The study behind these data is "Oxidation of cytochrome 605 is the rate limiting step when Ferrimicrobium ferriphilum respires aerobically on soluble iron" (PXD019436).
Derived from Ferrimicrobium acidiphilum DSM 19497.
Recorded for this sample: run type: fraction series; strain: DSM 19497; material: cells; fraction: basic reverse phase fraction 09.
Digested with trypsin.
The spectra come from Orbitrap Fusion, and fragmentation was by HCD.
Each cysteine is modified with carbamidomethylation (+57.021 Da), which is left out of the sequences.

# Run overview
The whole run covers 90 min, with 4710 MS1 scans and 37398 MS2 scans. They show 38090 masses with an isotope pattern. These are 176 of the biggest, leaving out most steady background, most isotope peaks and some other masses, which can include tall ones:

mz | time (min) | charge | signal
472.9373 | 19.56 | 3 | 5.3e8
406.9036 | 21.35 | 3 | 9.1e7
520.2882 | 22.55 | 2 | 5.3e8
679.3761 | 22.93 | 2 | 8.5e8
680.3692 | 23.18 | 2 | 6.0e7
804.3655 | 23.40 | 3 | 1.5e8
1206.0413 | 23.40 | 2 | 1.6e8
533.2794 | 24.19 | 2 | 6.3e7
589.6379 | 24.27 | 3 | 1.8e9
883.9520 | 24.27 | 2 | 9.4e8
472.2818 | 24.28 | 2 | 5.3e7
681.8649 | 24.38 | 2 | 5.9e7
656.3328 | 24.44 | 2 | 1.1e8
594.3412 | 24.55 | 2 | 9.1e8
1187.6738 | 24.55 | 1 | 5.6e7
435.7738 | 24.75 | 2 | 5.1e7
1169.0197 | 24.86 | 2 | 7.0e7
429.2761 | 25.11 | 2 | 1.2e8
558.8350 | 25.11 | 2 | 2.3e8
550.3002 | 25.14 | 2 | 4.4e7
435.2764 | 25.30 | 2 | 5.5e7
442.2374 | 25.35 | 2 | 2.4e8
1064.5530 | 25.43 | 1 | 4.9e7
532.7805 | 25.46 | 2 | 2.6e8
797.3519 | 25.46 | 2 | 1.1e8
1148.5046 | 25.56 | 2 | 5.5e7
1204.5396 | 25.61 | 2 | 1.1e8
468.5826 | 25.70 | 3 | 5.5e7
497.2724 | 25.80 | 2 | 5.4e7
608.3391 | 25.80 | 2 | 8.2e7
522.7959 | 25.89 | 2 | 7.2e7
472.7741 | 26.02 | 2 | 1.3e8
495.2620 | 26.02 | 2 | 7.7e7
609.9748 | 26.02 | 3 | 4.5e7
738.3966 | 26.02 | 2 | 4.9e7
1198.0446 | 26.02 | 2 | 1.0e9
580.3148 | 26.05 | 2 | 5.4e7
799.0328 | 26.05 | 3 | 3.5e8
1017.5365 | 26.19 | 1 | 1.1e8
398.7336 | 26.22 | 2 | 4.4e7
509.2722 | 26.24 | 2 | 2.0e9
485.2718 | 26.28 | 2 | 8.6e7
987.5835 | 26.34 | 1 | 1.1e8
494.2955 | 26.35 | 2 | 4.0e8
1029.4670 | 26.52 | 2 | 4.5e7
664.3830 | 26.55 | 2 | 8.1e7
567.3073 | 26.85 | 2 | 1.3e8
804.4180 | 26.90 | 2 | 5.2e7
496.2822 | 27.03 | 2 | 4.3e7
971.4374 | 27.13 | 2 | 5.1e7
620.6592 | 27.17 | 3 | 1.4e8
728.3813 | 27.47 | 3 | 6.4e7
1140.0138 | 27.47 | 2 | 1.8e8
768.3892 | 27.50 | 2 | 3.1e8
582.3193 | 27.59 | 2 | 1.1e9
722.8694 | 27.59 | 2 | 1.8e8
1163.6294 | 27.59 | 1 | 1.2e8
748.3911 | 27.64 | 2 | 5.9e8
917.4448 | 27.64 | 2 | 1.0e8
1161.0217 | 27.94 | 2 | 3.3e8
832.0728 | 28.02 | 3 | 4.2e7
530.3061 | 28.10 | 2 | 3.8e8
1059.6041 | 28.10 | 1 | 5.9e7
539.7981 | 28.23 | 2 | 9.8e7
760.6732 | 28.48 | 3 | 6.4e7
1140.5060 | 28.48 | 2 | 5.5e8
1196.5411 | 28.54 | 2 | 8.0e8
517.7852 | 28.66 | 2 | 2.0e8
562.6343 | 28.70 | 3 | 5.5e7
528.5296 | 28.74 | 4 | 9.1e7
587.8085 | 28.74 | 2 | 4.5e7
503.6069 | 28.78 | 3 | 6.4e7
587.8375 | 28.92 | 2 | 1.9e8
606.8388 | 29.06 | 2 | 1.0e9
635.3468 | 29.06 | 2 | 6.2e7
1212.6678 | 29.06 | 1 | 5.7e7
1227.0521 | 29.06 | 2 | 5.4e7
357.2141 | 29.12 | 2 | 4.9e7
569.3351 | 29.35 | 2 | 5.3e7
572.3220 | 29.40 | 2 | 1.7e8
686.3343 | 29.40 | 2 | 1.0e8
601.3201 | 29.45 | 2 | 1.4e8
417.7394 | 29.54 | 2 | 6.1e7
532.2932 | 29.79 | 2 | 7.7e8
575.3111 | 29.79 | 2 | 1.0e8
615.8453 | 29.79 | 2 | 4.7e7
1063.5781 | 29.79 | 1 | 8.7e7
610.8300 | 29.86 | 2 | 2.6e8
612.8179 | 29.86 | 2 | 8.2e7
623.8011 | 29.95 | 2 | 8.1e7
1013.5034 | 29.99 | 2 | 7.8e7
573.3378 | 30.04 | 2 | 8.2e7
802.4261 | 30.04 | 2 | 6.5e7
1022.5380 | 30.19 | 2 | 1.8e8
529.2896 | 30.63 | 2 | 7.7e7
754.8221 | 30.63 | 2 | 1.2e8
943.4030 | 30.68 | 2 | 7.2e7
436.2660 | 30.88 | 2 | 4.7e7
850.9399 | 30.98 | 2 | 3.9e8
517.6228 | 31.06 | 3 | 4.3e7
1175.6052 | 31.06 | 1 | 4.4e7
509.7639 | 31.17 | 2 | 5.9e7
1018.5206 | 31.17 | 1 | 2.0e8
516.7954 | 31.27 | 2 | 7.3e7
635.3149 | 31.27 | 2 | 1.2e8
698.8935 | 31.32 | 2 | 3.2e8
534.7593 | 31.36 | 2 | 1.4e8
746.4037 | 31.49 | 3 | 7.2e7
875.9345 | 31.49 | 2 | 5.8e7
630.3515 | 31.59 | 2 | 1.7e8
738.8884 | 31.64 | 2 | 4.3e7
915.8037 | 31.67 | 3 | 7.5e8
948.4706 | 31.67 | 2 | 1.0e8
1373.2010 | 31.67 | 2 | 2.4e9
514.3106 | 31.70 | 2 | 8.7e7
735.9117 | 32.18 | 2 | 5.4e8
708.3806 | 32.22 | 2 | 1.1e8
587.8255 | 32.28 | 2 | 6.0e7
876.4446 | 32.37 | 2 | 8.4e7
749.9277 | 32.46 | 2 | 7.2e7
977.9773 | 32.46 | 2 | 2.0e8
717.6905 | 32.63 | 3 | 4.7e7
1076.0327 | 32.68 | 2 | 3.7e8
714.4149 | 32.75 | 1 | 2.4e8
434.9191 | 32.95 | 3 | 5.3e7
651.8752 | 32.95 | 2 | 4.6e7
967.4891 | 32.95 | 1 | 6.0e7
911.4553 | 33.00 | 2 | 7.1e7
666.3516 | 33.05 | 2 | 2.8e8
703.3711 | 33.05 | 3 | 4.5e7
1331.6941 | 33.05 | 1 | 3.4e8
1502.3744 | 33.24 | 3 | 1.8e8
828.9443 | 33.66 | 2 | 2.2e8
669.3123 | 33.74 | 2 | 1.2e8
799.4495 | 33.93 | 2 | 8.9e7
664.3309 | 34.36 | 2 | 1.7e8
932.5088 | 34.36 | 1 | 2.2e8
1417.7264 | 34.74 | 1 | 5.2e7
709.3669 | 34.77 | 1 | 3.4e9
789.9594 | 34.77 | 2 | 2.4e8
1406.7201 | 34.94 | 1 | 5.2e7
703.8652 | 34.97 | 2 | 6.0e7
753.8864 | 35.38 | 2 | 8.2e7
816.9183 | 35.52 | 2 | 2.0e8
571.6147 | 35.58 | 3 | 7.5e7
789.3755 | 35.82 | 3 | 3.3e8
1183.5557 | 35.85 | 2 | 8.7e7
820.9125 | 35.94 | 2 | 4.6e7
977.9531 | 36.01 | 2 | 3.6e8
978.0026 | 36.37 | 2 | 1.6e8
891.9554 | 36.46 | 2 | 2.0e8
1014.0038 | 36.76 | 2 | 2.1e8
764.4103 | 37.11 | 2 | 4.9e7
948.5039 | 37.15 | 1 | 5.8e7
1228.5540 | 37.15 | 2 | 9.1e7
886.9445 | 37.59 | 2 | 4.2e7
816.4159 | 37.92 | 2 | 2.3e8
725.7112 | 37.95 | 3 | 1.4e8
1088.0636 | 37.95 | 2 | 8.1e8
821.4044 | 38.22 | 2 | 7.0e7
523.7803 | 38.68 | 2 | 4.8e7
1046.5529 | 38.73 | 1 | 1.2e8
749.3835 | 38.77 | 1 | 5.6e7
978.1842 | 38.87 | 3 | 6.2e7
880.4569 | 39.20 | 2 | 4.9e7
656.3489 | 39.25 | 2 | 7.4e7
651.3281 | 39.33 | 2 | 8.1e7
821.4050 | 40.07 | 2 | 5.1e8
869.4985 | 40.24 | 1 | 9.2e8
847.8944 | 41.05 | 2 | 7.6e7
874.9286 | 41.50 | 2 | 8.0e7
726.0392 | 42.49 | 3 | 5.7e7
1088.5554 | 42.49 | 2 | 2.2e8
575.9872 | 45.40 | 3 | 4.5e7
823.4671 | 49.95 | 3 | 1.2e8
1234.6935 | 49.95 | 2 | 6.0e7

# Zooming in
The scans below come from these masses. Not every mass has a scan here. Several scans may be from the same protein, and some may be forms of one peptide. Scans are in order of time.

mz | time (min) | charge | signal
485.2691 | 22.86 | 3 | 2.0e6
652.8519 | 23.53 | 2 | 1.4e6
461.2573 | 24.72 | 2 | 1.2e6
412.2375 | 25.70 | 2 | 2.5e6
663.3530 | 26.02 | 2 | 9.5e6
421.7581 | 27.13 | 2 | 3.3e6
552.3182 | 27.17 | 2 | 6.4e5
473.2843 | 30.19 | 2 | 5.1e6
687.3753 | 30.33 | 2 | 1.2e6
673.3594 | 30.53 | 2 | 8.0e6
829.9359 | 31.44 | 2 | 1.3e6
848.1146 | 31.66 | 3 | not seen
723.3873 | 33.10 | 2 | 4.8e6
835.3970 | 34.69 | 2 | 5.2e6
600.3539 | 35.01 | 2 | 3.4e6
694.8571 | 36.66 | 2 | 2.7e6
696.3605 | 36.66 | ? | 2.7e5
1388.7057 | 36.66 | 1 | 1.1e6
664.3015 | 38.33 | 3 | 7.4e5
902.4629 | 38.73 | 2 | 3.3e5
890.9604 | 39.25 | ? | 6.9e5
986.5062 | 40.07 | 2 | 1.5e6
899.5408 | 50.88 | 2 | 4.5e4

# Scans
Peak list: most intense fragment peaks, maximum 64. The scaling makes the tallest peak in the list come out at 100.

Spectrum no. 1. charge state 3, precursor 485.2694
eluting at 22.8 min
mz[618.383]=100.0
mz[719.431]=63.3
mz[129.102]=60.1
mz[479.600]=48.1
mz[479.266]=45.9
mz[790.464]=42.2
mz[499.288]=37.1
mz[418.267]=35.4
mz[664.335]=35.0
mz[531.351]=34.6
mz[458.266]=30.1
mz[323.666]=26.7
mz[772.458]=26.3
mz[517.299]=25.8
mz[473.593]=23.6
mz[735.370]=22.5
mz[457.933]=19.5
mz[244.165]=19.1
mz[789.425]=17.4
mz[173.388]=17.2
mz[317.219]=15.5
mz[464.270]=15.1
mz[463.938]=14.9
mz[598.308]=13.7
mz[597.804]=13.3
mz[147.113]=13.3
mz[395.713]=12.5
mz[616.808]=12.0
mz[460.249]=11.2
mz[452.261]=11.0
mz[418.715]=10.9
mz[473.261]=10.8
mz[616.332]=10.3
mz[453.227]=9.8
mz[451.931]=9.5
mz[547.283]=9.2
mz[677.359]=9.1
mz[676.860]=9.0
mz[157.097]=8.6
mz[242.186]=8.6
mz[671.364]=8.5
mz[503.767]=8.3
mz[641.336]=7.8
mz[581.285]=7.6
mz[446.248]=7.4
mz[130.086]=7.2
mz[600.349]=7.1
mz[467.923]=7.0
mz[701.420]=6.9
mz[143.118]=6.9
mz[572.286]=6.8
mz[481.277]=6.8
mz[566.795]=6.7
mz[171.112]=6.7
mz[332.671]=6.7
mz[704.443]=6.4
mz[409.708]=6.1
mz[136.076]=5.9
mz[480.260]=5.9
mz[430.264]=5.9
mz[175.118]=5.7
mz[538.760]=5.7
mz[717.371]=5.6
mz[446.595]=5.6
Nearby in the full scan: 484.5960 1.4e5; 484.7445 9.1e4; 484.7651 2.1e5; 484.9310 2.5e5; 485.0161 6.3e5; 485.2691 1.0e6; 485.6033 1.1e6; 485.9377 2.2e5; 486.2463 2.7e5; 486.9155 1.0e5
Proposed peptide: KLTSSM(+15.99)ATSLTGLK
How sure: confident
Close rivals: -
Source protein: Lipoprotein (FEAC_11280, A0A0D8FV87)
What each peak is: {"y1": 147.113, "y3": 317.219, "y4": 418.267, "y5": 531.351, "y6": 618.383, "y7": 719.431, "y8": 790.464, "b2": 242.186, "b4": 430.264, "b5": 517.299, "b6": 664.335, "b6 2+": 332.671, "b7": 735.370, "b8 2+": 418.715, "b12 2+": 597.804, "y1-H2O": 129.102, "y1-NH3": 130.086, "y7-H2O": 701.420, "y8-H2O": 772.458, "y9-H2O 2+": 460.249, "y10-H2O 2+": 503.767, "y11-H2O 2+": 547.283, "b5-H2O": 499.288, "b6-H2O 2+": 323.666, "b8-H2O 2+": 409.708, "b9-H2O 2+": 453.227, "parent-CH4SO 3+": 463.938, "parent-H2O 3+": 479.266, "int GL-CO": 143.118, "int GL": 171.112, "parent-CH4SO 3+ isotope": 464.270, "parent-H2O 3+ isotope": 479.600, "b12 2+ isotope": 598.308}

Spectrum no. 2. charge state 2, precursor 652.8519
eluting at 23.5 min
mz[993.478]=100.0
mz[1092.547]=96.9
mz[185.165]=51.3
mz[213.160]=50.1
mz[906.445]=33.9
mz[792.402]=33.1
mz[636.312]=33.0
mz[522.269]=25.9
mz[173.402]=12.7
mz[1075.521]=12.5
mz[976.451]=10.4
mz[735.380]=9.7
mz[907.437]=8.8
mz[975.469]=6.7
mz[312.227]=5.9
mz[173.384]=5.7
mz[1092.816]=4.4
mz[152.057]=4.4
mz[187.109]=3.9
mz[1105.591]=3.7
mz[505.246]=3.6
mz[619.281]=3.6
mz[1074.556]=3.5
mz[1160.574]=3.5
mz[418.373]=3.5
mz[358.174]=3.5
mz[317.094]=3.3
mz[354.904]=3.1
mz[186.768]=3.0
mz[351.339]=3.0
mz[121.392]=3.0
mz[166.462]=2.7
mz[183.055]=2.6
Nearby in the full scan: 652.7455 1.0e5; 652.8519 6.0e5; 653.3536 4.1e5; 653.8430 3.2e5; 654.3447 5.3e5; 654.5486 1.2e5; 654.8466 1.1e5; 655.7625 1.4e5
Proposed peptide: VIVSNGVNPSYR
How sure: confident
Close rivals: -
Source protein: Putative glycine dehydrogenase (Decarboxylating) subunit 1 (gcvPA, A0A0D8FYA5)
What each peak is: {"y4": 522.269, "y5": 636.312, "y6": 735.380, "y7": 792.402, "y8": 906.445, "y9": 993.478, "y10": 1092.547, "b2": 213.160, "b3": 312.227, "y4-NH3": 505.246, "y5-NH3": 619.281, "y9-H2O": 975.469, "y9-NH3": 976.451, "y10-NH3": 1075.521, "a2": 185.165, "int VS": 187.109, "int VSNG": 358.174}

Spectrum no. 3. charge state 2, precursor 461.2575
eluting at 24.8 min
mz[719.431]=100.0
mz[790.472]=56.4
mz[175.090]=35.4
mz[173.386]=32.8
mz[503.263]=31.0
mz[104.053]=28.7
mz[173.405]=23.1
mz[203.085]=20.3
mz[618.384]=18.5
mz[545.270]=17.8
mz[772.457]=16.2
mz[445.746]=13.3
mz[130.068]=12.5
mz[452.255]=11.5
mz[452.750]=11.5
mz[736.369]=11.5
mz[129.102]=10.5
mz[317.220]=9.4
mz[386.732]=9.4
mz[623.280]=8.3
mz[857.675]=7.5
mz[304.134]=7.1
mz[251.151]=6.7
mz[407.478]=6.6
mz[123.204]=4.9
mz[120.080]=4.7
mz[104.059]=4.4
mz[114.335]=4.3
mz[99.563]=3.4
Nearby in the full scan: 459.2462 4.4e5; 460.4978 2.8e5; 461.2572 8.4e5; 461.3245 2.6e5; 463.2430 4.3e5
Against scan 1, the neutral mass is about 532.29 Da lighter. Recurring here: that scan's y3, y6, y7 and y8. Shifted by that mass: that scan's b7 to 203.085 (b2 here).
Proposed peptide: MATSLTGLK
How sure: confident
Close rivals: -
Source protein: Lipoprotein (FEAC_11280, A0A0D8FV87)
What each peak is: {"y3": 317.220, "y6": 618.384, "y7": 719.431, "y8": 790.472, "b2": 203.085, "b3": 304.134, "y1-H2O": 129.102, "y8-H2O": 772.457, "y8-H2O 2+": 386.732, "a2": 175.090, "parent-H2O 2+": 452.255, "parent-NH3 2+": 452.750, "imm. M": 104.053}

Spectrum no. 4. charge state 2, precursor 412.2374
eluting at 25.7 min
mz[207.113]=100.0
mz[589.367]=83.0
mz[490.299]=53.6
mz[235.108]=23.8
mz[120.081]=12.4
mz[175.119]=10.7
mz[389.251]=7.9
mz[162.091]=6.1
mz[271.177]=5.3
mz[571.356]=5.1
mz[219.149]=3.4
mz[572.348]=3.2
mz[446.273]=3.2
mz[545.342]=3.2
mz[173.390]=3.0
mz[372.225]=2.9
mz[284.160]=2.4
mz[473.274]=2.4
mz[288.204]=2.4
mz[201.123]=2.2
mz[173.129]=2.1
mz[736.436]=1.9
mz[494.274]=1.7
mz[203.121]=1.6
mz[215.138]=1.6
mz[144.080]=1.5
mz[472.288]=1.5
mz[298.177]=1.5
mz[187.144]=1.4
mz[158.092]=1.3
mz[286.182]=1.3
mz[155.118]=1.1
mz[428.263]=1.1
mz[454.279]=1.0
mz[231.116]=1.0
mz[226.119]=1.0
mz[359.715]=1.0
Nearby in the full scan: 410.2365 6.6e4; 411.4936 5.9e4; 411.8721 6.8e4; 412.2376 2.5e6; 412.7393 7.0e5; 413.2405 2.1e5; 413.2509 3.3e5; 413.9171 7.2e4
Proposed peptide: SFVTTLR
How sure: confident
Close rivals: -
Source protein: Putative glycine dehydrogenase (Decarboxylating) subunit 1 (gcvPA, A0A0D8FYA5)
What each peak is: {"y1": 175.119, "y2": 288.204, "y3": 389.251, "y4": 490.299, "y5": 589.367, "y6": 736.436, "b2": 235.108, "y1-NH3": 158.092, "y2-NH3": 271.177, "y3-NH3": 372.225, "y4-H2O": 472.288, "y4-NH3": 473.274, "y5-H2O": 571.356, "y5-H2O 2+": 286.182, "y6-H2O 2+": 359.715, "a2": 207.113, "int VT-CO": 173.129, "int TL-CO": 187.144, "int VT": 201.123, "int TL": 215.138, "imm. F": 120.081}

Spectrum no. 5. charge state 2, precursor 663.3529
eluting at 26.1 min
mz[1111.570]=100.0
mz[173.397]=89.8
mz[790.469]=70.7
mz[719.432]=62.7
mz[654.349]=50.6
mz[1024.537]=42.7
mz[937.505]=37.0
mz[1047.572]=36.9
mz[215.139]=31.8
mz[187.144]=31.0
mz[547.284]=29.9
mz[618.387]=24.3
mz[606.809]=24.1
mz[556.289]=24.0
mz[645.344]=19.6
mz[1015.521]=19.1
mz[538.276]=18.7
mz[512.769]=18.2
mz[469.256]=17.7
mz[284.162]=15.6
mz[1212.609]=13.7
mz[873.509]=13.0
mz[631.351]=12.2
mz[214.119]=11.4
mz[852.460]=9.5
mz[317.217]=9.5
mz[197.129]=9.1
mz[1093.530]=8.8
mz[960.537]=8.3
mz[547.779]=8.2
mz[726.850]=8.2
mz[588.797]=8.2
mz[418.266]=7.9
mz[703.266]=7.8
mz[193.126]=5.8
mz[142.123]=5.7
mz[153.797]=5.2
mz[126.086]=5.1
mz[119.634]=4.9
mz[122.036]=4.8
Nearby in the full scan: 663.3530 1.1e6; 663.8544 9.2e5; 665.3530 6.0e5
Against scan 1, the neutral mass is about 128.10 Da lighter. Shared peaks include that scan's y3, y4, y6, y7 and y8.
Proposed peptide: LTSSM(+15.99)ATSLTGLK
How sure: confident
Close rivals: -
Source protein: Lipoprotein (FEAC_11280, A0A0D8FV87)
What each peak is: {"y3": 317.217, "y4": 418.266, "y6": 618.387, "y7": 719.432, "y8": 790.469, "y9": 937.505, "y9 2+": 469.256, "y10": 1024.537, "y10 2+": 512.769, "y11": 1111.570, "y11 2+": 556.289, "y12": 1212.609, "y12 2+": 606.809, "b2": 215.139, "y9-CH4SO": 873.509, "y10-CH4SO": 960.537, "y11-CH4SO": 1047.572, "y11-H2O 2+": 547.284, "y11-NH3 2+": 547.779, "b2-H2O": 197.129, "b3-H2O": 284.162, "a2": 187.144, "parent-CH4SO 2+": 631.351, "parent-H2O 2+": 654.349}

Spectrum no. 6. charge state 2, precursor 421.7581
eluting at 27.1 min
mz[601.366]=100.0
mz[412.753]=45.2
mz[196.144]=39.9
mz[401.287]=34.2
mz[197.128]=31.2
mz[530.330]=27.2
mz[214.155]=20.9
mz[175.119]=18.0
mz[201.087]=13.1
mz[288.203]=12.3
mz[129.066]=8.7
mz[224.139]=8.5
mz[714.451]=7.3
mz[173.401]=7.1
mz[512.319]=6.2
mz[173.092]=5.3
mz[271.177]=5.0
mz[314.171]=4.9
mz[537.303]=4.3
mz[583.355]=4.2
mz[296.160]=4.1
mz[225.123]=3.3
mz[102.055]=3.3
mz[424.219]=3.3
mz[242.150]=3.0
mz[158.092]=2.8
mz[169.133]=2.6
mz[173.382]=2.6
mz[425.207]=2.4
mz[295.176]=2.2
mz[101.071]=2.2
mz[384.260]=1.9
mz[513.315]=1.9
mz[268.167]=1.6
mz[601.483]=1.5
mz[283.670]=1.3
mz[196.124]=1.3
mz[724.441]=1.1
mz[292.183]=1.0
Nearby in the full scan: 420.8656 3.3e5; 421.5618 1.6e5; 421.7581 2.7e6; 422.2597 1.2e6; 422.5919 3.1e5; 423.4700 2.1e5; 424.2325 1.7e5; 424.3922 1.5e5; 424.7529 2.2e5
Proposed peptide: QIAELLR
How sure: confident
Close rivals: -
Source protein: Heptaprenyl diphosphate synthase component 2 (hepT, A0A0D8FXI8)
What each peak is: {"y1": 175.119, "y2": 288.203, "y3": 401.287, "y4": 530.330, "y5": 601.366, "y6": 714.451, "b2": 242.150, "y1-NH3": 158.092, "y2-NH3": 271.177, "y3-NH3": 384.260, "y4-H2O": 512.319, "y5-H2O": 583.355, "y5-H2O 2+": 292.183, "b2-H2O": 224.139, "b2-NH3": 225.123, "b3-H2O": 295.176, "b3-NH3": 296.160, "b4-H2O": 424.219, "b4-NH3": 425.207, "b5-H2O": 537.303, "a1": 101.071, "a2": 214.155, "parent-H2O 2+": 412.753, "int AE-CO": 173.092, "int AE": 201.087, "int IAE": 314.171, "imm. E": 102.055}

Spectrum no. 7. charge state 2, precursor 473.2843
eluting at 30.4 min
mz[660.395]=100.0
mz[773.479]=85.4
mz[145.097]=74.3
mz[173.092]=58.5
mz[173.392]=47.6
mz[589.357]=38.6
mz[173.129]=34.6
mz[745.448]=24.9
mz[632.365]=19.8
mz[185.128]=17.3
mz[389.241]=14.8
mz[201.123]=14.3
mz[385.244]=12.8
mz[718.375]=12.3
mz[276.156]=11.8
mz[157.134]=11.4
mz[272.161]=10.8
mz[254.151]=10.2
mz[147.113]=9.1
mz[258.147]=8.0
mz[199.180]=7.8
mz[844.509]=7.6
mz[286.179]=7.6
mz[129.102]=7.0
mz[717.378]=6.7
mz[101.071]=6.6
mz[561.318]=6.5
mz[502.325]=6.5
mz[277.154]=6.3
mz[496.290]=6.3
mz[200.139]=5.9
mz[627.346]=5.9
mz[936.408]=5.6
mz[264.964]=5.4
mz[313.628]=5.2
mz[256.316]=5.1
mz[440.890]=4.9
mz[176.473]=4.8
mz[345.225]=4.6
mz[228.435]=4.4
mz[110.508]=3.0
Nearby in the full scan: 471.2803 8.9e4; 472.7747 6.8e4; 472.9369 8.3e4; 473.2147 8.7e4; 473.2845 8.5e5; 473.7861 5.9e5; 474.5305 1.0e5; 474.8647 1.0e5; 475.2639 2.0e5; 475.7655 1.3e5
Proposed peptide: TAIASLLEK
How sure: confident
Close rivals: -
Source protein: DegV domain-containing protein (FEAC_18170, A0A0D8FT53)
What each peak is: {"y1": 147.113, "y2": 276.156, "y3": 389.241, "y4": 502.325, "y5": 589.357, "y6": 660.395, "y7": 773.479, "y8": 844.509, "b2": 173.092, "b3": 286.179, "y1-H2O": 129.102, "y2-H2O": 258.147, "a2": 145.097, "int AI-CO": 157.134, "int SL-CO": 173.129, "int AI": 185.128, "int SL": 201.123, "int IAS-H2O": 254.151, "int IAS": 272.161, "int IASL": 385.244}

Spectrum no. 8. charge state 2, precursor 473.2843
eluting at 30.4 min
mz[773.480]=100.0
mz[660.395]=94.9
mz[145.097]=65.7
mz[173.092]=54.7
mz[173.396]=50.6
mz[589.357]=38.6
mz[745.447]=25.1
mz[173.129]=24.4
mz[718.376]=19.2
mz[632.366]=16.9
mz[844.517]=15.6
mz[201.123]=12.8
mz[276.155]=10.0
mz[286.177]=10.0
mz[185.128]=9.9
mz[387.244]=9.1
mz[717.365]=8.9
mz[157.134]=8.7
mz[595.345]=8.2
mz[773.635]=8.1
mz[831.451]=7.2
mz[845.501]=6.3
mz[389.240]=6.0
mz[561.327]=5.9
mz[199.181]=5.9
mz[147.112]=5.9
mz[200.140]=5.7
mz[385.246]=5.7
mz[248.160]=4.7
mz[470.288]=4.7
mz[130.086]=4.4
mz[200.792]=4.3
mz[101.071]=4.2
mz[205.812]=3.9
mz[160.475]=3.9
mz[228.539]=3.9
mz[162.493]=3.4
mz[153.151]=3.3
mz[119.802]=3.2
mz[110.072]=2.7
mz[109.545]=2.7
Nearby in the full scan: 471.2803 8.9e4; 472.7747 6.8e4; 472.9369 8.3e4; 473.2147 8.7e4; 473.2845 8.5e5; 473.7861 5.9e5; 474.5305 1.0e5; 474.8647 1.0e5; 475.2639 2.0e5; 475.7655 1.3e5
Same precursor as scan 7 and at about the same time. Recurring here: scan 7's b3, y1, y2, y3, y5, y6, y7 and y8.
Proposed peptide: TAIASLLEK
How sure: confident
Close rivals: -
Source protein: DegV domain-containing protein (FEAC_18170, A0A0D8FT53)
What each peak is: {"y1": 147.112, "y2": 276.155, "y3": 389.240, "y5": 589.357, "y6": 660.395, "y7": 773.480, "y7 2+": 387.244, "y8": 844.517, "b2": 173.092, "b3": 286.177, "y1-NH3": 130.086, "a2": 145.097, "int AI-CO": 157.134, "int AI": 185.128}
Probably co-isolated: SIIAALETK, 2+, precursor 473.28. Ions: b2 201.123, y2 248.160, b4 385.246, y5 561.327, y6 632.366, y7 745.447

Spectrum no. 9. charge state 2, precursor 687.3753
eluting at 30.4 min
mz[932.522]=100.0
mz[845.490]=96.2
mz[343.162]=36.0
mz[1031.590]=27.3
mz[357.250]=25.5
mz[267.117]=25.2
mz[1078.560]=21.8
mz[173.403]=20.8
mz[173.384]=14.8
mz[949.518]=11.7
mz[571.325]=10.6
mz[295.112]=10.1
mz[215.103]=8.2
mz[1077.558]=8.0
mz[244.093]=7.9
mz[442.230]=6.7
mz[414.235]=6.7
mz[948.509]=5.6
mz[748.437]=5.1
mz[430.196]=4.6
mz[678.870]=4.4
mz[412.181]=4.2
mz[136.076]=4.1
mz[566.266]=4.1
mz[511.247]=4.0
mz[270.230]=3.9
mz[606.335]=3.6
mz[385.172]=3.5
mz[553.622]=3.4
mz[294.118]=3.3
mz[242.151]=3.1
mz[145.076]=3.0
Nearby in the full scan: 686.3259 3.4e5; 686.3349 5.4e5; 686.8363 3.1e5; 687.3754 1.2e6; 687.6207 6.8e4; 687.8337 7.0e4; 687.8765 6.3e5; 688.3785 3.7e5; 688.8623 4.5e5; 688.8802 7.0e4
Proposed peptide: VDQVSPSPLLYR
How sure: probable
Close rivals: -
Source protein: Thiol:disulfide interchange protein CycY (cycY, A0A0D8FTV3)
What each peak is: {"y6": 748.437, "y7": 845.490, "y8": 932.522, "y9": 1031.590, "b2": 215.103, "b3": 343.162, "b4": 442.230, "y10-H2O 2+": 571.325, "b5-H2O": 511.247, "a4": 414.235, "int DQ": 244.093, "int DQVS": 430.196, "imm. Y": 136.076}

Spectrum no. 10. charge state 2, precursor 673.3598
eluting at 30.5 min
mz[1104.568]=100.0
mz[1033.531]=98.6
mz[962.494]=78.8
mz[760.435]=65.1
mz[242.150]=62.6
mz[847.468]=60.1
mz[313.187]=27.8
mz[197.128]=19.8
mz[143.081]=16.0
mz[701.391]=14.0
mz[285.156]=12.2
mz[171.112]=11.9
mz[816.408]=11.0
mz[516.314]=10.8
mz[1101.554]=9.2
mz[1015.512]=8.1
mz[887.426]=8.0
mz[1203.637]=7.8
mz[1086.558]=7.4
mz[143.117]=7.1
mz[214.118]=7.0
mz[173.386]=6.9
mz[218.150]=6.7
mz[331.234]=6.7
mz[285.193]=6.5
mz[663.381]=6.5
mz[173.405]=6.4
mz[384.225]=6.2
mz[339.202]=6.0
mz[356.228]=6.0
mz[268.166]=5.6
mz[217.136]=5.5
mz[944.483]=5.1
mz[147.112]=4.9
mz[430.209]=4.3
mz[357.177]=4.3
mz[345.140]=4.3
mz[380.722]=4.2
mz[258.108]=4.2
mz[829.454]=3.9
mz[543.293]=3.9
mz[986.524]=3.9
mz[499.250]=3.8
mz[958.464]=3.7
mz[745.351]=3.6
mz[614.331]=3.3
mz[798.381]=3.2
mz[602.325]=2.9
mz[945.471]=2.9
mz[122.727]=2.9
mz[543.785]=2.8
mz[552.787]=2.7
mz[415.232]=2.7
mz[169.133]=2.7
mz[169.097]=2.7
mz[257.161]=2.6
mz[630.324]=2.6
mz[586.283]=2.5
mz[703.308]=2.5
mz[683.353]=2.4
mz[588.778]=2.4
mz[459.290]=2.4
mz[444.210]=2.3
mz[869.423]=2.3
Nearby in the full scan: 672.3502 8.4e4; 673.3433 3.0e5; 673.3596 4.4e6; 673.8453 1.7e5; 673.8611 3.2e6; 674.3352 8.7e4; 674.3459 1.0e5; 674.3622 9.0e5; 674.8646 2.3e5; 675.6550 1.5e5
Proposed peptide: AAVAADSPFGQLAK
How sure: confident
Close rivals: -
Source protein: Adenylate kinase (adk, A0A0D8FWU5)
What each peak is: {"y1": 147.112, "y2": 218.150, "y3": 331.234, "y4": 459.290, "y5": 516.314, "y6": 663.381, "y7": 760.435, "y7 2+": 380.722, "y8": 847.468, "y9": 962.494, "y10": 1033.531, "y11": 1104.568, "y11 2+": 552.787, "y12": 1203.637, "y12 2+": 602.325, "b2": 143.081, "b3": 242.150, "b4": 313.187, "b5": 384.225, "b6": 499.250, "b7": 586.283, "b10": 887.426, "y8-H2O": 829.454, "y8-H2O 2+": 415.232, "y9-H2O": 944.483, "y9-NH3": 945.471, "y10-H2O": 1015.512, "y11-H2O": 1086.558, "y11-H2O 2+": 543.785, "b10-H2O": 869.423, "a4": 285.193, "a5": 356.228, "int AV-CO": 143.117, "int AV": 171.112, "int AAD": 258.108, "int AADS": 345.140, "int VAAD": 357.177, "int PFGQ": 430.209, "int PFGQL": 543.293, "int PFGQLA": 614.331}

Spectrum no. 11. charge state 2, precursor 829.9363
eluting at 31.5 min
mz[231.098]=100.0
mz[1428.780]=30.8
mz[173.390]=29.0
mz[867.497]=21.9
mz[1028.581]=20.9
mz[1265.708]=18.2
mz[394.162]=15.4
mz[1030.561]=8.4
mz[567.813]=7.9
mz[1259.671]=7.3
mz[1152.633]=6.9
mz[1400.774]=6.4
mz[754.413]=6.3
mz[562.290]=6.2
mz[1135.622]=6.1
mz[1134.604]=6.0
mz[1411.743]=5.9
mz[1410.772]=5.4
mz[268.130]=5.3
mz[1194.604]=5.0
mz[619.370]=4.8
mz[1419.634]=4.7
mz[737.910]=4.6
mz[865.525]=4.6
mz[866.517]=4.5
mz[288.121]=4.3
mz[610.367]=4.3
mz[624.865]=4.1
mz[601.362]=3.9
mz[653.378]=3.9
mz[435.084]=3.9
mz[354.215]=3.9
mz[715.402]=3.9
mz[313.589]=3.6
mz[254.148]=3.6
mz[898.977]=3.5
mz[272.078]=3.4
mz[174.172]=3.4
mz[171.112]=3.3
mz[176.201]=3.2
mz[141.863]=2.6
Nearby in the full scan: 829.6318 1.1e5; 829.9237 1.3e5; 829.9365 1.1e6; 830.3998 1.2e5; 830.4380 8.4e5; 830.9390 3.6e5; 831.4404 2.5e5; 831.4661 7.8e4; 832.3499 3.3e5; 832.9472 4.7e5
Proposed peptide: LGETPQKLPSTLYPD
How sure: probable
Close rivals: -
Source protein: Isocitrate dehydrogenase [NADP] (icd1, A0A0D8FWG7)
What each peak is: {"y2": 231.098, "y3": 394.162, "b2": 171.112, "b7": 754.413, "b8": 867.497, "b11": 1152.633, "b12": 1265.708, "b13": 1428.780, "b11-H2O": 1134.604, "b11-H2O 2+": 567.813, "b13-H2O": 1410.772, "b13-NH3": 1411.743, "a13": 1400.774, "int GET": 288.121, "int PQK": 354.215, "int PSTLY": 562.290}

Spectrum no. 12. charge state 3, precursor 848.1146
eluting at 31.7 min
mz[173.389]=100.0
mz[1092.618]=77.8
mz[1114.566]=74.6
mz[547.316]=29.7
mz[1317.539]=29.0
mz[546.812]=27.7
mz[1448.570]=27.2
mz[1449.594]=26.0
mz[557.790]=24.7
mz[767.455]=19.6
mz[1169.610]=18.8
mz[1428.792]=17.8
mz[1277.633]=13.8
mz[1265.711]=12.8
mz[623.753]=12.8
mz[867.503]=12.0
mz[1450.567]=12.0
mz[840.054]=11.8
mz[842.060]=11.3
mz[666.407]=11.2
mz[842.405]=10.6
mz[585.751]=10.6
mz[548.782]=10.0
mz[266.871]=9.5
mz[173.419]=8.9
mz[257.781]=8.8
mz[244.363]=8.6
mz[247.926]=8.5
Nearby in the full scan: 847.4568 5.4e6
Relative to scan 11, the neutral mass is about 883.46 Da heavier. The peaks in common include scan 11's b8, b12 and b13. Moved by the same mass: that scan's y2 to 1114.566 (y10 here), y3 to 1277.633 (y11 here).
Proposed peptide: LGETPQKLPSTLYPDSEEPITVK
How sure: possible
Close rivals: -
Source protein: Isocitrate dehydrogenase [NADP] (icd1, A0A0D8FWG7), if the peptide is right
What each peak is: {"y10": 1114.566, "y10 2+": 557.790, "y11": 1277.633, "b8": 867.503, "b12": 1265.711, "b13": 1428.792, "y10-H2O 2+": 548.782}

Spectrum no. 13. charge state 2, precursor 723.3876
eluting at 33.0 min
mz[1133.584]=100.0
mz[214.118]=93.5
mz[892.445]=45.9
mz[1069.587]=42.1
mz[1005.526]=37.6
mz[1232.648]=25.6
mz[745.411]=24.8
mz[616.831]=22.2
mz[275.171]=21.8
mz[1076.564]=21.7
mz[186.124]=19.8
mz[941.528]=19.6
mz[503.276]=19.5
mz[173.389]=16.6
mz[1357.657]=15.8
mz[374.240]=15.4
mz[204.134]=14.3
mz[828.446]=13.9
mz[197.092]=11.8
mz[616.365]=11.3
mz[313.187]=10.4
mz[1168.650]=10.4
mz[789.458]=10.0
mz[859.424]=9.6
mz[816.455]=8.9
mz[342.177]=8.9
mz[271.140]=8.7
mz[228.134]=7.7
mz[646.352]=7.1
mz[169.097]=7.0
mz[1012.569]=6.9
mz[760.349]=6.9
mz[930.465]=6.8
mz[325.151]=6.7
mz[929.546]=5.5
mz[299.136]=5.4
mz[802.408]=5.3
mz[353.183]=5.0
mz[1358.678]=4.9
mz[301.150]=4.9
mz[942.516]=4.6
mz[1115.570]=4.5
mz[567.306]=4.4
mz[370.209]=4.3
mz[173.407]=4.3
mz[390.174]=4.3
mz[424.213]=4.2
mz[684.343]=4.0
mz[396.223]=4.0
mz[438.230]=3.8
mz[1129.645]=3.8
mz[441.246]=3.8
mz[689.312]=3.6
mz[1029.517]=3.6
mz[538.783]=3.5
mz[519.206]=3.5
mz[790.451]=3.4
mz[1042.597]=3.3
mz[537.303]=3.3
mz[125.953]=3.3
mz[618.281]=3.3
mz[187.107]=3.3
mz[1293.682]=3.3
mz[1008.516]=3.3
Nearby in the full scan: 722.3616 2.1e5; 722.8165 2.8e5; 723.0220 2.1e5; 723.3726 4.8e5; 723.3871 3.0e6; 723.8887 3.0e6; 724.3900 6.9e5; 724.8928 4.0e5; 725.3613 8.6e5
Proposed peptide: VNVGALM(+15.99)ELEVAGK
How sure: confident
Close rivals: -
Source protein: 50S ribosomal protein L25 (rplY, A0A0D8FUX0)
What each peak is: {"y2": 204.134, "y3": 275.171, "y4": 374.240, "y5": 503.276, "y6": 616.365, "y7": 745.411, "y8": 892.445, "y9": 1005.526, "y10": 1076.564, "y10 2+": 538.783, "y11": 1133.584, "y12": 1232.648, "y12 2+": 616.831, "b2": 214.118, "b3": 313.187, "b4": 370.209, "b5": 441.246, "y2-NH3": 187.107, "y8-CH4SO": 828.446, "y9-CH4SO": 941.528, "y10-CH4SO": 1012.569, "y11-CH4SO": 1069.587, "y11-H2O": 1115.570, "y12-CH4SO": 1168.650, "b2-NH3": 197.092, "b4-NH3": 353.183, "b5-NH3": 424.213, "b6-NH3": 537.303, "b7-NH3": 684.343, "a2": 186.124, "int VGA": 228.134, "int NVG": 271.140, "int NVGA": 342.177}

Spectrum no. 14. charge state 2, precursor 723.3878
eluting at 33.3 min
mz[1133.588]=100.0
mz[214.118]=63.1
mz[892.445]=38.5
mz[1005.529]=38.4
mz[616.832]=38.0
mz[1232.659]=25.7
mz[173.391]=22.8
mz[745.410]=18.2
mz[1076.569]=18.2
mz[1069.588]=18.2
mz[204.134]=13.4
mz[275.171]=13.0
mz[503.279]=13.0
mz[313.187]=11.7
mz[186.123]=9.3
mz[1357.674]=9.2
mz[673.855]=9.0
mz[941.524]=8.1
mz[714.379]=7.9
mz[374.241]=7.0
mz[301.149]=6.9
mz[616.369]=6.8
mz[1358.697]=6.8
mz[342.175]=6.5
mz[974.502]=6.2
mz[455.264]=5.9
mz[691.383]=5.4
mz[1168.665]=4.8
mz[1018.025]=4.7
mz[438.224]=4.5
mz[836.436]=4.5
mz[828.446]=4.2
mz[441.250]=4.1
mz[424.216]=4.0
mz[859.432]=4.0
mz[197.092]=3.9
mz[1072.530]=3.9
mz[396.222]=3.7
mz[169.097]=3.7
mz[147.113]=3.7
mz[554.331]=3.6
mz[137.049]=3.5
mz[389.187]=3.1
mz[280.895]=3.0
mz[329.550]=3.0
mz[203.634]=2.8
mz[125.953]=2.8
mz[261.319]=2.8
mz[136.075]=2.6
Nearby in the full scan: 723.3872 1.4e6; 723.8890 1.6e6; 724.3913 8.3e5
The same precursor as scan 13 and at about the same time. The peaks in common include scan 13's y6, y7, y8, y9, y10, y11, y12 and y12 2+.
Proposed peptide: VNVGALM(+15.99)ELEVAGK
How sure: confident
Close rivals: -
Source protein: 50S ribosomal protein L25 (rplY, A0A0D8FUX0)
What each peak is: {"y1": 147.113, "y2": 204.134, "y3": 275.171, "y4": 374.241, "y5": 503.279, "y6": 616.369, "y7": 745.410, "y8": 892.445, "y9": 1005.529, "y10": 1076.569, "y11": 1133.588, "y12": 1232.659, "y12 2+": 616.832, "y13 2+": 673.855, "b2": 214.118, "b3": 313.187, "b5": 441.250, "b6": 554.331, "b10": 1072.530, "y8-CH4SO": 828.446, "y11-CH4SO": 1069.588, "y12-CH4SO": 1168.665, "b2-NH3": 197.092, "b5-NH3": 424.216, "a2": 186.123, "parent-H2O 2+": 714.379, "int NVGA": 342.175, "int GALM(+15.99)": 389.187}

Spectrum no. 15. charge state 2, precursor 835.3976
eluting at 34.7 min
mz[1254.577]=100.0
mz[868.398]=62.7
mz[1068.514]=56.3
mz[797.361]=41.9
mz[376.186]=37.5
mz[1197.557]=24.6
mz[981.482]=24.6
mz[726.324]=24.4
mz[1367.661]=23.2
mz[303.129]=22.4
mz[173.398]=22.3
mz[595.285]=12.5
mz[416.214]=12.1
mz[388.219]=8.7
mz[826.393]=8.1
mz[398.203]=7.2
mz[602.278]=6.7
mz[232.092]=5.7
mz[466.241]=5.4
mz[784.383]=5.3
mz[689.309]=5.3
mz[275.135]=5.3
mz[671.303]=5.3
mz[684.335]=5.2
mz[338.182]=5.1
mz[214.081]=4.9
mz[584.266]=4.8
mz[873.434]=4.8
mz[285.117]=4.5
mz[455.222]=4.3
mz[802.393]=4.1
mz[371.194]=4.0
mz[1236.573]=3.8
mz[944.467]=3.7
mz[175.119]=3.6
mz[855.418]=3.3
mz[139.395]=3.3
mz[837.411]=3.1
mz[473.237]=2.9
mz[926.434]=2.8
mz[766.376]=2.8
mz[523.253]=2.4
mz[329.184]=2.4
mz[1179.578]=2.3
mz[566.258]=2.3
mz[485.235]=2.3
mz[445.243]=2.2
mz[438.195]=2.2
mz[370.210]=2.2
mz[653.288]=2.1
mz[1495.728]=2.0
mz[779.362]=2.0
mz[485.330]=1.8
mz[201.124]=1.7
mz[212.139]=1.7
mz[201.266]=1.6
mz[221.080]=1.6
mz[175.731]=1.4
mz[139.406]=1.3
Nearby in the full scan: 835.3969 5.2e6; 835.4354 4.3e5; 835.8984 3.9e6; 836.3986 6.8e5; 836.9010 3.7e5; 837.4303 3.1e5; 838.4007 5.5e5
Proposed peptide: SSGALGESLAAMEQYR
How sure: confident
Close rivals: -
Source protein: Heptaprenyl diphosphate synthase component 2 (hepT, A0A0D8FXI8)
What each peak is: {"y1": 175.119, "y2": 338.182, "y3": 466.241, "y4": 595.285, "y5": 726.324, "y6": 797.361, "y7": 868.398, "y8": 981.482, "y9": 1068.514, "y10": 1197.557, "y11": 1254.577, "y12": 1367.661, "y12 2+": 684.335, "y14": 1495.728, "b3": 232.092, "b4": 303.129, "b5": 416.214, "b6": 473.237, "b7": 602.278, "b8": 689.309, "b9": 802.393, "b10": 873.434, "b11": 944.467, "y11-H2O": 1236.573, "b3-H2O": 214.081, "b4-H2O": 285.117, "b5-H2O": 398.203, "b6-H2O": 455.222, "b7-H2O": 584.266, "b8-H2O": 671.303, "b9-H2O": 784.383, "b10-H2O": 855.418, "a4": 275.135, "a5": 388.219, "a6": 445.243, "parent-H2O 2+": 826.393, "int SL": 201.124, "int SGAL": 329.184, "int ALGE": 371.194}

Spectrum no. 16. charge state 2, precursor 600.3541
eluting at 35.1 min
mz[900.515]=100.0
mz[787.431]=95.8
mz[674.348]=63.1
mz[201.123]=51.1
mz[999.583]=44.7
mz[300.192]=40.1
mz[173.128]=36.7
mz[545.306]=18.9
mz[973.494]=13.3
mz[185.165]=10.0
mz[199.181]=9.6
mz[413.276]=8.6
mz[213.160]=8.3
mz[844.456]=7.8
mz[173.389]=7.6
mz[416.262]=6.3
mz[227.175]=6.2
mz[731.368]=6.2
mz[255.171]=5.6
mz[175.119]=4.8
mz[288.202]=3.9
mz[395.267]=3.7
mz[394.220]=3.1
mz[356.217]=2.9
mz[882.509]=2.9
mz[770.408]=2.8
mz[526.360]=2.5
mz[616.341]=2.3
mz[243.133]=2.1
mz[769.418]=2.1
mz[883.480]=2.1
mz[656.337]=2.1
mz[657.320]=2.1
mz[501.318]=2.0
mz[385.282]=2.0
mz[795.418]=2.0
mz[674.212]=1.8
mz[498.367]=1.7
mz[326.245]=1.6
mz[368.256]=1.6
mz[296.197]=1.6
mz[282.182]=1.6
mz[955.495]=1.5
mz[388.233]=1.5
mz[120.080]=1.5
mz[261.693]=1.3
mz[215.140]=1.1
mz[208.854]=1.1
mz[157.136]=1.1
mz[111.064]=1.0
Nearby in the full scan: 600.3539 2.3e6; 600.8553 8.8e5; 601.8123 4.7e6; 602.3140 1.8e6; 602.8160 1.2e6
Proposed peptide: SLVLLEEQLR
How sure: confident
Close rivals: -
Source protein: Heptaprenyl diphosphate synthase component 2 (hepT, A0A0D8FXI8)
What each peak is: {"y1": 175.119, "y2": 288.202, "y3": 416.262, "y4": 545.306, "y5": 674.348, "y6": 787.431, "y6 2+": 394.220, "y7": 900.515, "y8": 999.583, "b2": 201.123, "b3": 300.192, "b4": 413.276, "b5": 526.360, "y5-H2O": 656.337, "y5-NH3": 657.320, "y6-H2O": 769.418, "y6-NH3": 770.408, "y7-H2O": 882.509, "y7-NH3": 883.480, "b3-H2O": 282.182, "b4-H2O": 395.267, "a2": 173.128, "a4": 385.282, "a5": 498.367, "int LV-CO": 185.165, "int LL-CO": 199.181, "int LV": 213.160, "int LE-CO": 215.140, "int LL": 227.175, "int LE": 243.133, "int LVL": 326.245, "int LLE": 356.217}

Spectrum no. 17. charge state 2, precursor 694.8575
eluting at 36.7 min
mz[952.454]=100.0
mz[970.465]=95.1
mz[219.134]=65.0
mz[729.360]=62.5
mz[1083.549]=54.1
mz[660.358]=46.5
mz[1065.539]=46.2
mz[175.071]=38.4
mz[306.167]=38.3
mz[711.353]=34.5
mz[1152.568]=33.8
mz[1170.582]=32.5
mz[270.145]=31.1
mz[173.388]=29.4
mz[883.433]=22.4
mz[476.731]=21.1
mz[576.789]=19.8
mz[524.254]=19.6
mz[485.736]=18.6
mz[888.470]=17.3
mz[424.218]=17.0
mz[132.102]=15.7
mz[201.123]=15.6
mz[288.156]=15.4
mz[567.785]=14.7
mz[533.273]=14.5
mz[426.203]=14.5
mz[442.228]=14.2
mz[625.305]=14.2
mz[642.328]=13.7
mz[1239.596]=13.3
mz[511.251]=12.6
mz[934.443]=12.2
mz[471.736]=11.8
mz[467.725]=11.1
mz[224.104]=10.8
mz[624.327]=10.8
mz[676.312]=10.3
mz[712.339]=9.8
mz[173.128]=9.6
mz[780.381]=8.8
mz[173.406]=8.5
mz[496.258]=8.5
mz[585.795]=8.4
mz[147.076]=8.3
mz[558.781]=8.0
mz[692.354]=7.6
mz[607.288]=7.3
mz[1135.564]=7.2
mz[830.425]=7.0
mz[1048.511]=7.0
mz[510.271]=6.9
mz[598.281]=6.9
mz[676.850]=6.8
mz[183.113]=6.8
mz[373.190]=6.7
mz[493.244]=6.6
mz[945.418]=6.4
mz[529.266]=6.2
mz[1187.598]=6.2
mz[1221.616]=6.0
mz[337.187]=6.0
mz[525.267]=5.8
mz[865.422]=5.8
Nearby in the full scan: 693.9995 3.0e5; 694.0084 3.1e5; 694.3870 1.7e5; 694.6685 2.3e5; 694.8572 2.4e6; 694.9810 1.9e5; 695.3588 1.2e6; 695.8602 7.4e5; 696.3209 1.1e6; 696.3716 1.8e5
Proposed peptide: QPFPATSPGSISSL
How sure: confident
Close rivals: -
Source protein: Lipoprotein (FEAC_11280, A0A0D8FV87)
What each peak is: {"y1": 132.102, "y2": 219.134, "y3": 306.167, "y7": 660.358, "b3": 373.190, "b6": 642.328, "b7": 729.360, "b9": 883.433, "b10": 970.465, "b11": 1083.549, "b12": 1170.582, "y2-H2O": 201.123, "y3-H2O": 288.156, "y9-H2O": 830.425, "b5-NH3": 524.254, "b6-NH3": 625.305, "b7-H2O": 711.353, "b7-NH3": 712.339, "b9-H2O": 865.422, "b10-H2O": 952.454, "b11-H2O": 1065.539, "b12-H2O": 1152.568, "b13-H2O": 1239.596, "int SS-CO": 147.076, "int SS": 175.071, "int PAT": 270.145, "int PGSIS": 442.228, "int PATSPG": 511.251, "int PGSISS": 529.266}

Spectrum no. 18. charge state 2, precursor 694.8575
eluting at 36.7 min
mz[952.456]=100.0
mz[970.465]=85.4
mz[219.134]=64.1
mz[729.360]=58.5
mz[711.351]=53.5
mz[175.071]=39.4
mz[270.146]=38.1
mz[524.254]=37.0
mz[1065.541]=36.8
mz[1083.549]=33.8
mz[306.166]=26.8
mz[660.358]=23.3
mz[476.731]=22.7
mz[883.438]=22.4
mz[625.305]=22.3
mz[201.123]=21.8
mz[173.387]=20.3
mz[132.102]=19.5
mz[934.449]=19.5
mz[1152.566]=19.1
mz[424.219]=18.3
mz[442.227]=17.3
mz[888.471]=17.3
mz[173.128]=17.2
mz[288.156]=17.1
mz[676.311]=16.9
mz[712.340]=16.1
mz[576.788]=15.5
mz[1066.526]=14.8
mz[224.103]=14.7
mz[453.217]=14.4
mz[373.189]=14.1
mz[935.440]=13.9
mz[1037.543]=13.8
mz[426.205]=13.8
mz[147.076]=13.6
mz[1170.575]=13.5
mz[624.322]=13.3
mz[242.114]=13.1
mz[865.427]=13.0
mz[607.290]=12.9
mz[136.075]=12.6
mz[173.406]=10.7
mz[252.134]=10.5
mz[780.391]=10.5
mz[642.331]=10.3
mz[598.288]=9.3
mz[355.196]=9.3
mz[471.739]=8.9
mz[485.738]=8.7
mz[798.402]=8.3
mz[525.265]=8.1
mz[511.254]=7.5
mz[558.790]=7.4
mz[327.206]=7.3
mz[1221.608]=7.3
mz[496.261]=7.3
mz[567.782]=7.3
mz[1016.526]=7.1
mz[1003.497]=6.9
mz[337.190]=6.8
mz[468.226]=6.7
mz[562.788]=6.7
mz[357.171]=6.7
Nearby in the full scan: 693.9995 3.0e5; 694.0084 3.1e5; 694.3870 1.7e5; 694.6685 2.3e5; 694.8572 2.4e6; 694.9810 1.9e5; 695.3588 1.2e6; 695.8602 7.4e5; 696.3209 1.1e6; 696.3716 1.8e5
Same precursor as scan 17 and at about the same time. Shared peaks include that scan's b9, b10, b11, b12, y1, y2, y3 and y7.
Proposed peptide: QPFPATSPGSISSL
How sure: confident
Close rivals: -
Source protein: Lipoprotein (FEAC_11280, A0A0D8FV87)
What each peak is: {"y1": 132.102, "y2": 219.134, "y3": 306.166, "y7": 660.358, "y11": 1016.526, "b3": 373.189, "b6": 642.331, "b7": 729.360, "b9": 883.438, "b10": 970.465, "b11": 1083.549, "b12": 1170.575, "y2-H2O": 201.123, "y3-H2O": 288.156, "b4-NH3": 453.217, "b5-NH3": 524.254, "b6-H2O": 624.322, "b6-NH3": 625.305, "b7-H2O": 711.351, "b7-NH3": 712.340, "b9-H2O": 865.427, "b10-H2O": 952.456, "b11-H2O": 1065.541, "b11-NH3": 1066.526, "b12-H2O": 1152.566, "int SS-CO": 147.076, "int SS": 175.071, "int SPG-H2O": 224.103, "int SPG": 242.114, "int PAT-H2O": 252.134, "int PAT": 270.146, "int PGSI": 355.196, "int PATSPG": 511.254}

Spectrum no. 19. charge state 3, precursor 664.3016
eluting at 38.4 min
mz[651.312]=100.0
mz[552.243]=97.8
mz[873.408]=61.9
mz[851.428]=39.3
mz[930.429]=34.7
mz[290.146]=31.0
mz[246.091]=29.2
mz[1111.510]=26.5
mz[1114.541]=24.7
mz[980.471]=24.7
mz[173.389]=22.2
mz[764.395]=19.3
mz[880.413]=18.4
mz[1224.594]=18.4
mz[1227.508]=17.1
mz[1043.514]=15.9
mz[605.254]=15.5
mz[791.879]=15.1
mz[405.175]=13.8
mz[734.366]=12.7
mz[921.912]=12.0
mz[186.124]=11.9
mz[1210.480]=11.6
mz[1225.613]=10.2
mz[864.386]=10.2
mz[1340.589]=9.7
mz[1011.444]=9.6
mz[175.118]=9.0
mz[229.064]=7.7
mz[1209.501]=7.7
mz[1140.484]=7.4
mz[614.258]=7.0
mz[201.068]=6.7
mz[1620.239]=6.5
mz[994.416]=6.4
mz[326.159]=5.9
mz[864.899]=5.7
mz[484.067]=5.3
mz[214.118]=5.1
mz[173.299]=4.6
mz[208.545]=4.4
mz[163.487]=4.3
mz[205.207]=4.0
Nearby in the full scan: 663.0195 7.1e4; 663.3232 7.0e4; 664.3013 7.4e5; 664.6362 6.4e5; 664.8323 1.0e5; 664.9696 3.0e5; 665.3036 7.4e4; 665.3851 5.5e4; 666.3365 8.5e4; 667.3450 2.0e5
Proposed peptide: MNYDDKLMESLVFDDR
How sure: confident
Close rivals: -
Source protein: Phosphoribosyl-AMP cyclohydrolase (hisI, A0A0D8FRN6)
What each peak is: {"y1": 175.118, "y2": 290.146, "y3": 405.175, "y4": 552.243, "y5": 651.312, "y5 2+": 326.159, "y6": 764.395, "y7": 851.428, "y8": 980.471, "y9": 1111.510, "y10": 1224.594, "y12 2+": 734.366, "y13 2+": 791.879, "y14 2+": 873.408, "y15 2+": 930.429, "b2": 246.091, "b8": 1011.444, "b9": 1140.484, "b10": 1227.508, "b10 2+": 614.258, "b11": 1340.589, "y14-NH3 2+": 864.899, "y15-NH3 2+": 921.912, "b2-NH3": 229.064, "b8-NH3": 994.416, "b10-H2O": 1209.501, "b10-NH3": 1210.480, "b10-H2O 2+": 605.254}

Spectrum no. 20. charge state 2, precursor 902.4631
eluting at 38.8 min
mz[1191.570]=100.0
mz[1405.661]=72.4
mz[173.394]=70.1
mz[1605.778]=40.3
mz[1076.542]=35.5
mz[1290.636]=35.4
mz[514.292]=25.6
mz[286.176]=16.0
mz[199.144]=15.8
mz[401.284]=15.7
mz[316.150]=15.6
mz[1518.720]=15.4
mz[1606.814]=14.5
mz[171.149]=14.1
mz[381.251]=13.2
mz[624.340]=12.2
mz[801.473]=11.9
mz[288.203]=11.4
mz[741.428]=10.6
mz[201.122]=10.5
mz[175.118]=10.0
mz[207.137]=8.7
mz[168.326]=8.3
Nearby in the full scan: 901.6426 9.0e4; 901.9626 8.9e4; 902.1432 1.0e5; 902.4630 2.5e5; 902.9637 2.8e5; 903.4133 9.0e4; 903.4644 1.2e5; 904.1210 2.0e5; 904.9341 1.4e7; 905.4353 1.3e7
Proposed peptide: VVSIDVDCDADTLLLR
How sure: confident
Close rivals: -
Source protein: Phosphoribosyl-AMP cyclohydrolase (hisI, A0A0D8FRN6)
What each peak is: {"y1": 175.118, "y2": 288.203, "y3": 401.284, "y7": 801.473, "y9": 1076.542, "y10": 1191.570, "y11": 1290.636, "y12": 1405.661, "y14": 1605.778, "b2": 199.144, "b3": 286.176, "b5": 514.292, "b4-H2O": 381.251, "a2": 171.149, "int SI": 201.122, "int SID": 316.150}

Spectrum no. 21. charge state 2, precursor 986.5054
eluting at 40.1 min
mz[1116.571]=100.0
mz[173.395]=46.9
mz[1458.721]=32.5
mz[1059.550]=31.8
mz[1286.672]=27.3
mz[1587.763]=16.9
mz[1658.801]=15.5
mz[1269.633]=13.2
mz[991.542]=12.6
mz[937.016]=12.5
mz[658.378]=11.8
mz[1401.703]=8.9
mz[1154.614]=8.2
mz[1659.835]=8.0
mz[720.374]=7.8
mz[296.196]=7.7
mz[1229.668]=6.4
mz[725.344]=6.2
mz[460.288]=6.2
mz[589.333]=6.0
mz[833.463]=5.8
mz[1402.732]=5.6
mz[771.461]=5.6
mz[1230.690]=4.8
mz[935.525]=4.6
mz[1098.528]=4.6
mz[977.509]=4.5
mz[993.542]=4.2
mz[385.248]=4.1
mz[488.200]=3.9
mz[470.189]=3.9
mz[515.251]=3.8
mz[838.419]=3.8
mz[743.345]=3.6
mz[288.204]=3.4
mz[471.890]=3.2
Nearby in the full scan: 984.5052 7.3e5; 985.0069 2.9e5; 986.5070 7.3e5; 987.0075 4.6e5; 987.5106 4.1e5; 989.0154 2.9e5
Proposed peptide: ITVAEGDGIGPEIMEATLR
How sure: confident
Close rivals: -
Source protein: Isocitrate dehydrogenase [NADP] (icd1, A0A0D8FWG7)
What each peak is: {"y2": 288.204, "y4": 460.288, "y5": 589.333, "y6": 720.374, "y7": 833.463, "y9": 1059.550, "y10": 1116.571, "y11": 1229.668, "y12": 1286.672, "y13": 1401.703, "y14": 1458.721, "y15": 1587.763, "y16": 1658.801, "b4": 385.248, "b8": 743.345, "y12-NH3": 1269.633, "b3-H2O": 296.196, "b8-H2O": 725.344, "b9-H2O": 838.419, "parent-H2O 2+": 977.509}

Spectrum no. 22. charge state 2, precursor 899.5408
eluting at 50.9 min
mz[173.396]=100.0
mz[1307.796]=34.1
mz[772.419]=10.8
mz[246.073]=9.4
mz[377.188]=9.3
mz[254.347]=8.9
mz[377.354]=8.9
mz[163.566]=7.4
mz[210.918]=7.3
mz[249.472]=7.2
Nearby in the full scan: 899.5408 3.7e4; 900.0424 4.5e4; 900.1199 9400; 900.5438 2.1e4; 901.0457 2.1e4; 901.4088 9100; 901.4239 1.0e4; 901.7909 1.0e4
Proposed peptide: IYTLPVILLLADPTAGK
How sure: possible
Close rivals: -
Source protein: Heptaprenyl diphosphate synthase component 2 (hepT, A0A0D8FXI8), if the peptide is right
What each peak is: {"y8": 772.419, "y13": 1307.796}

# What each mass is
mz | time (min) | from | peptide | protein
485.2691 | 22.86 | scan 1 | KLTSSM(+15.99)ATSLTGLK | Lipoprotein (A0A0D8FV87)
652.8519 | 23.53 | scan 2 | VIVSNGVNPSYR | gcvPA
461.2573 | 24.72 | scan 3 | MATSLTGLK | Lipoprotein (A0A0D8FV87)
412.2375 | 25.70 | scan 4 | SFVTTLR | gcvPA
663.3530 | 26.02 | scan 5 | LTSSM(+15.99)ATSLTGLK | Lipoprotein (A0A0D8FV87)
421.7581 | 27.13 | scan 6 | QIAELLR | hepT
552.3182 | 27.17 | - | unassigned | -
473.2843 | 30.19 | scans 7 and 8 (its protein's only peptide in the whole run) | TAIASLLEK | DegV domain-containing protein (A0A0D8FT53) (rests on one peptide)
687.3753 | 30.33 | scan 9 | VDQVSPSPLLYR | cycY
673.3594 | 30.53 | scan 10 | AAVAADSPFGQLAK | adk
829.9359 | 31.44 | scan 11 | LGETPQKLPSTLYPD | icd1
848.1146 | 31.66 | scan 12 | LGETPQKLPSTLYPDSEEPITVK (uncertain) | icd1, if the peptide is right
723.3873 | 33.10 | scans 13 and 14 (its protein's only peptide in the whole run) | VNVGALM(+15.99)ELEVAGK | rplY (rests on one peptide)
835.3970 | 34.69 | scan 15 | SSGALGESLAAMEQYR | hepT
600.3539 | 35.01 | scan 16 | SLVLLEEQLR | hepT
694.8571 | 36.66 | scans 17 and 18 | QPFPATSPGSISSL | Lipoprotein (A0A0D8FV87)
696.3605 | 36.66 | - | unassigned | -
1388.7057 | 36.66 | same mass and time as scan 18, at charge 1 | QPFPATSPGSISSL | Lipoprotein (A0A0D8FV87)
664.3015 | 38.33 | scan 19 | MNYDDKLMESLVFDDR | hisI
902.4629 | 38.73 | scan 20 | VVSIDVDCDADTLLLR | hisI
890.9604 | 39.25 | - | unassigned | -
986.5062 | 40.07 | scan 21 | ITVAEGDGIGPEIMEATLR | icd1
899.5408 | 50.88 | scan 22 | IYTLPVILLLADPTAGK (uncertain) | hepT, if the peptide is right

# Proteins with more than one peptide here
- Scans 1, 3, 5, 17 and 18: 4 peptides of Lipoprotein (FEAC_11280, A0A0D8FV87). These scans cover residues 111-124 and 162-175 of its 236 residues.
- Scans 2 and 4: 2 peptides of Putative glycine dehydrogenase (Decarboxylating) subunit 1 (gcvPA, A0A0D8FYA5). These scans cover residues 158-169 and 307-313 of its 443 residues.
- Scans 6, 15 and 16: 3 peptides of Heptaprenyl diphosphate synthase component 2 (hepT, A0A0D8FXI8). These scans cover residues 4-13 and 266-288 of its 332 residues. Scan 22 may belong here too.
- Scans 11 and 21: 2 peptides of Isocitrate dehydrogenase [NADP] (icd1, A0A0D8FWG7). These scans cover residues 9-27 and 343-357 of its 483 residues. Scan 12 may belong here too.
- Scans 19 and 20: 2 peptides of Phosphoribosyl-AMP cyclohydrolase (hisI, A0A0D8FRN6). These scans cover residues 1-16 and 73-88 of its 116 residues.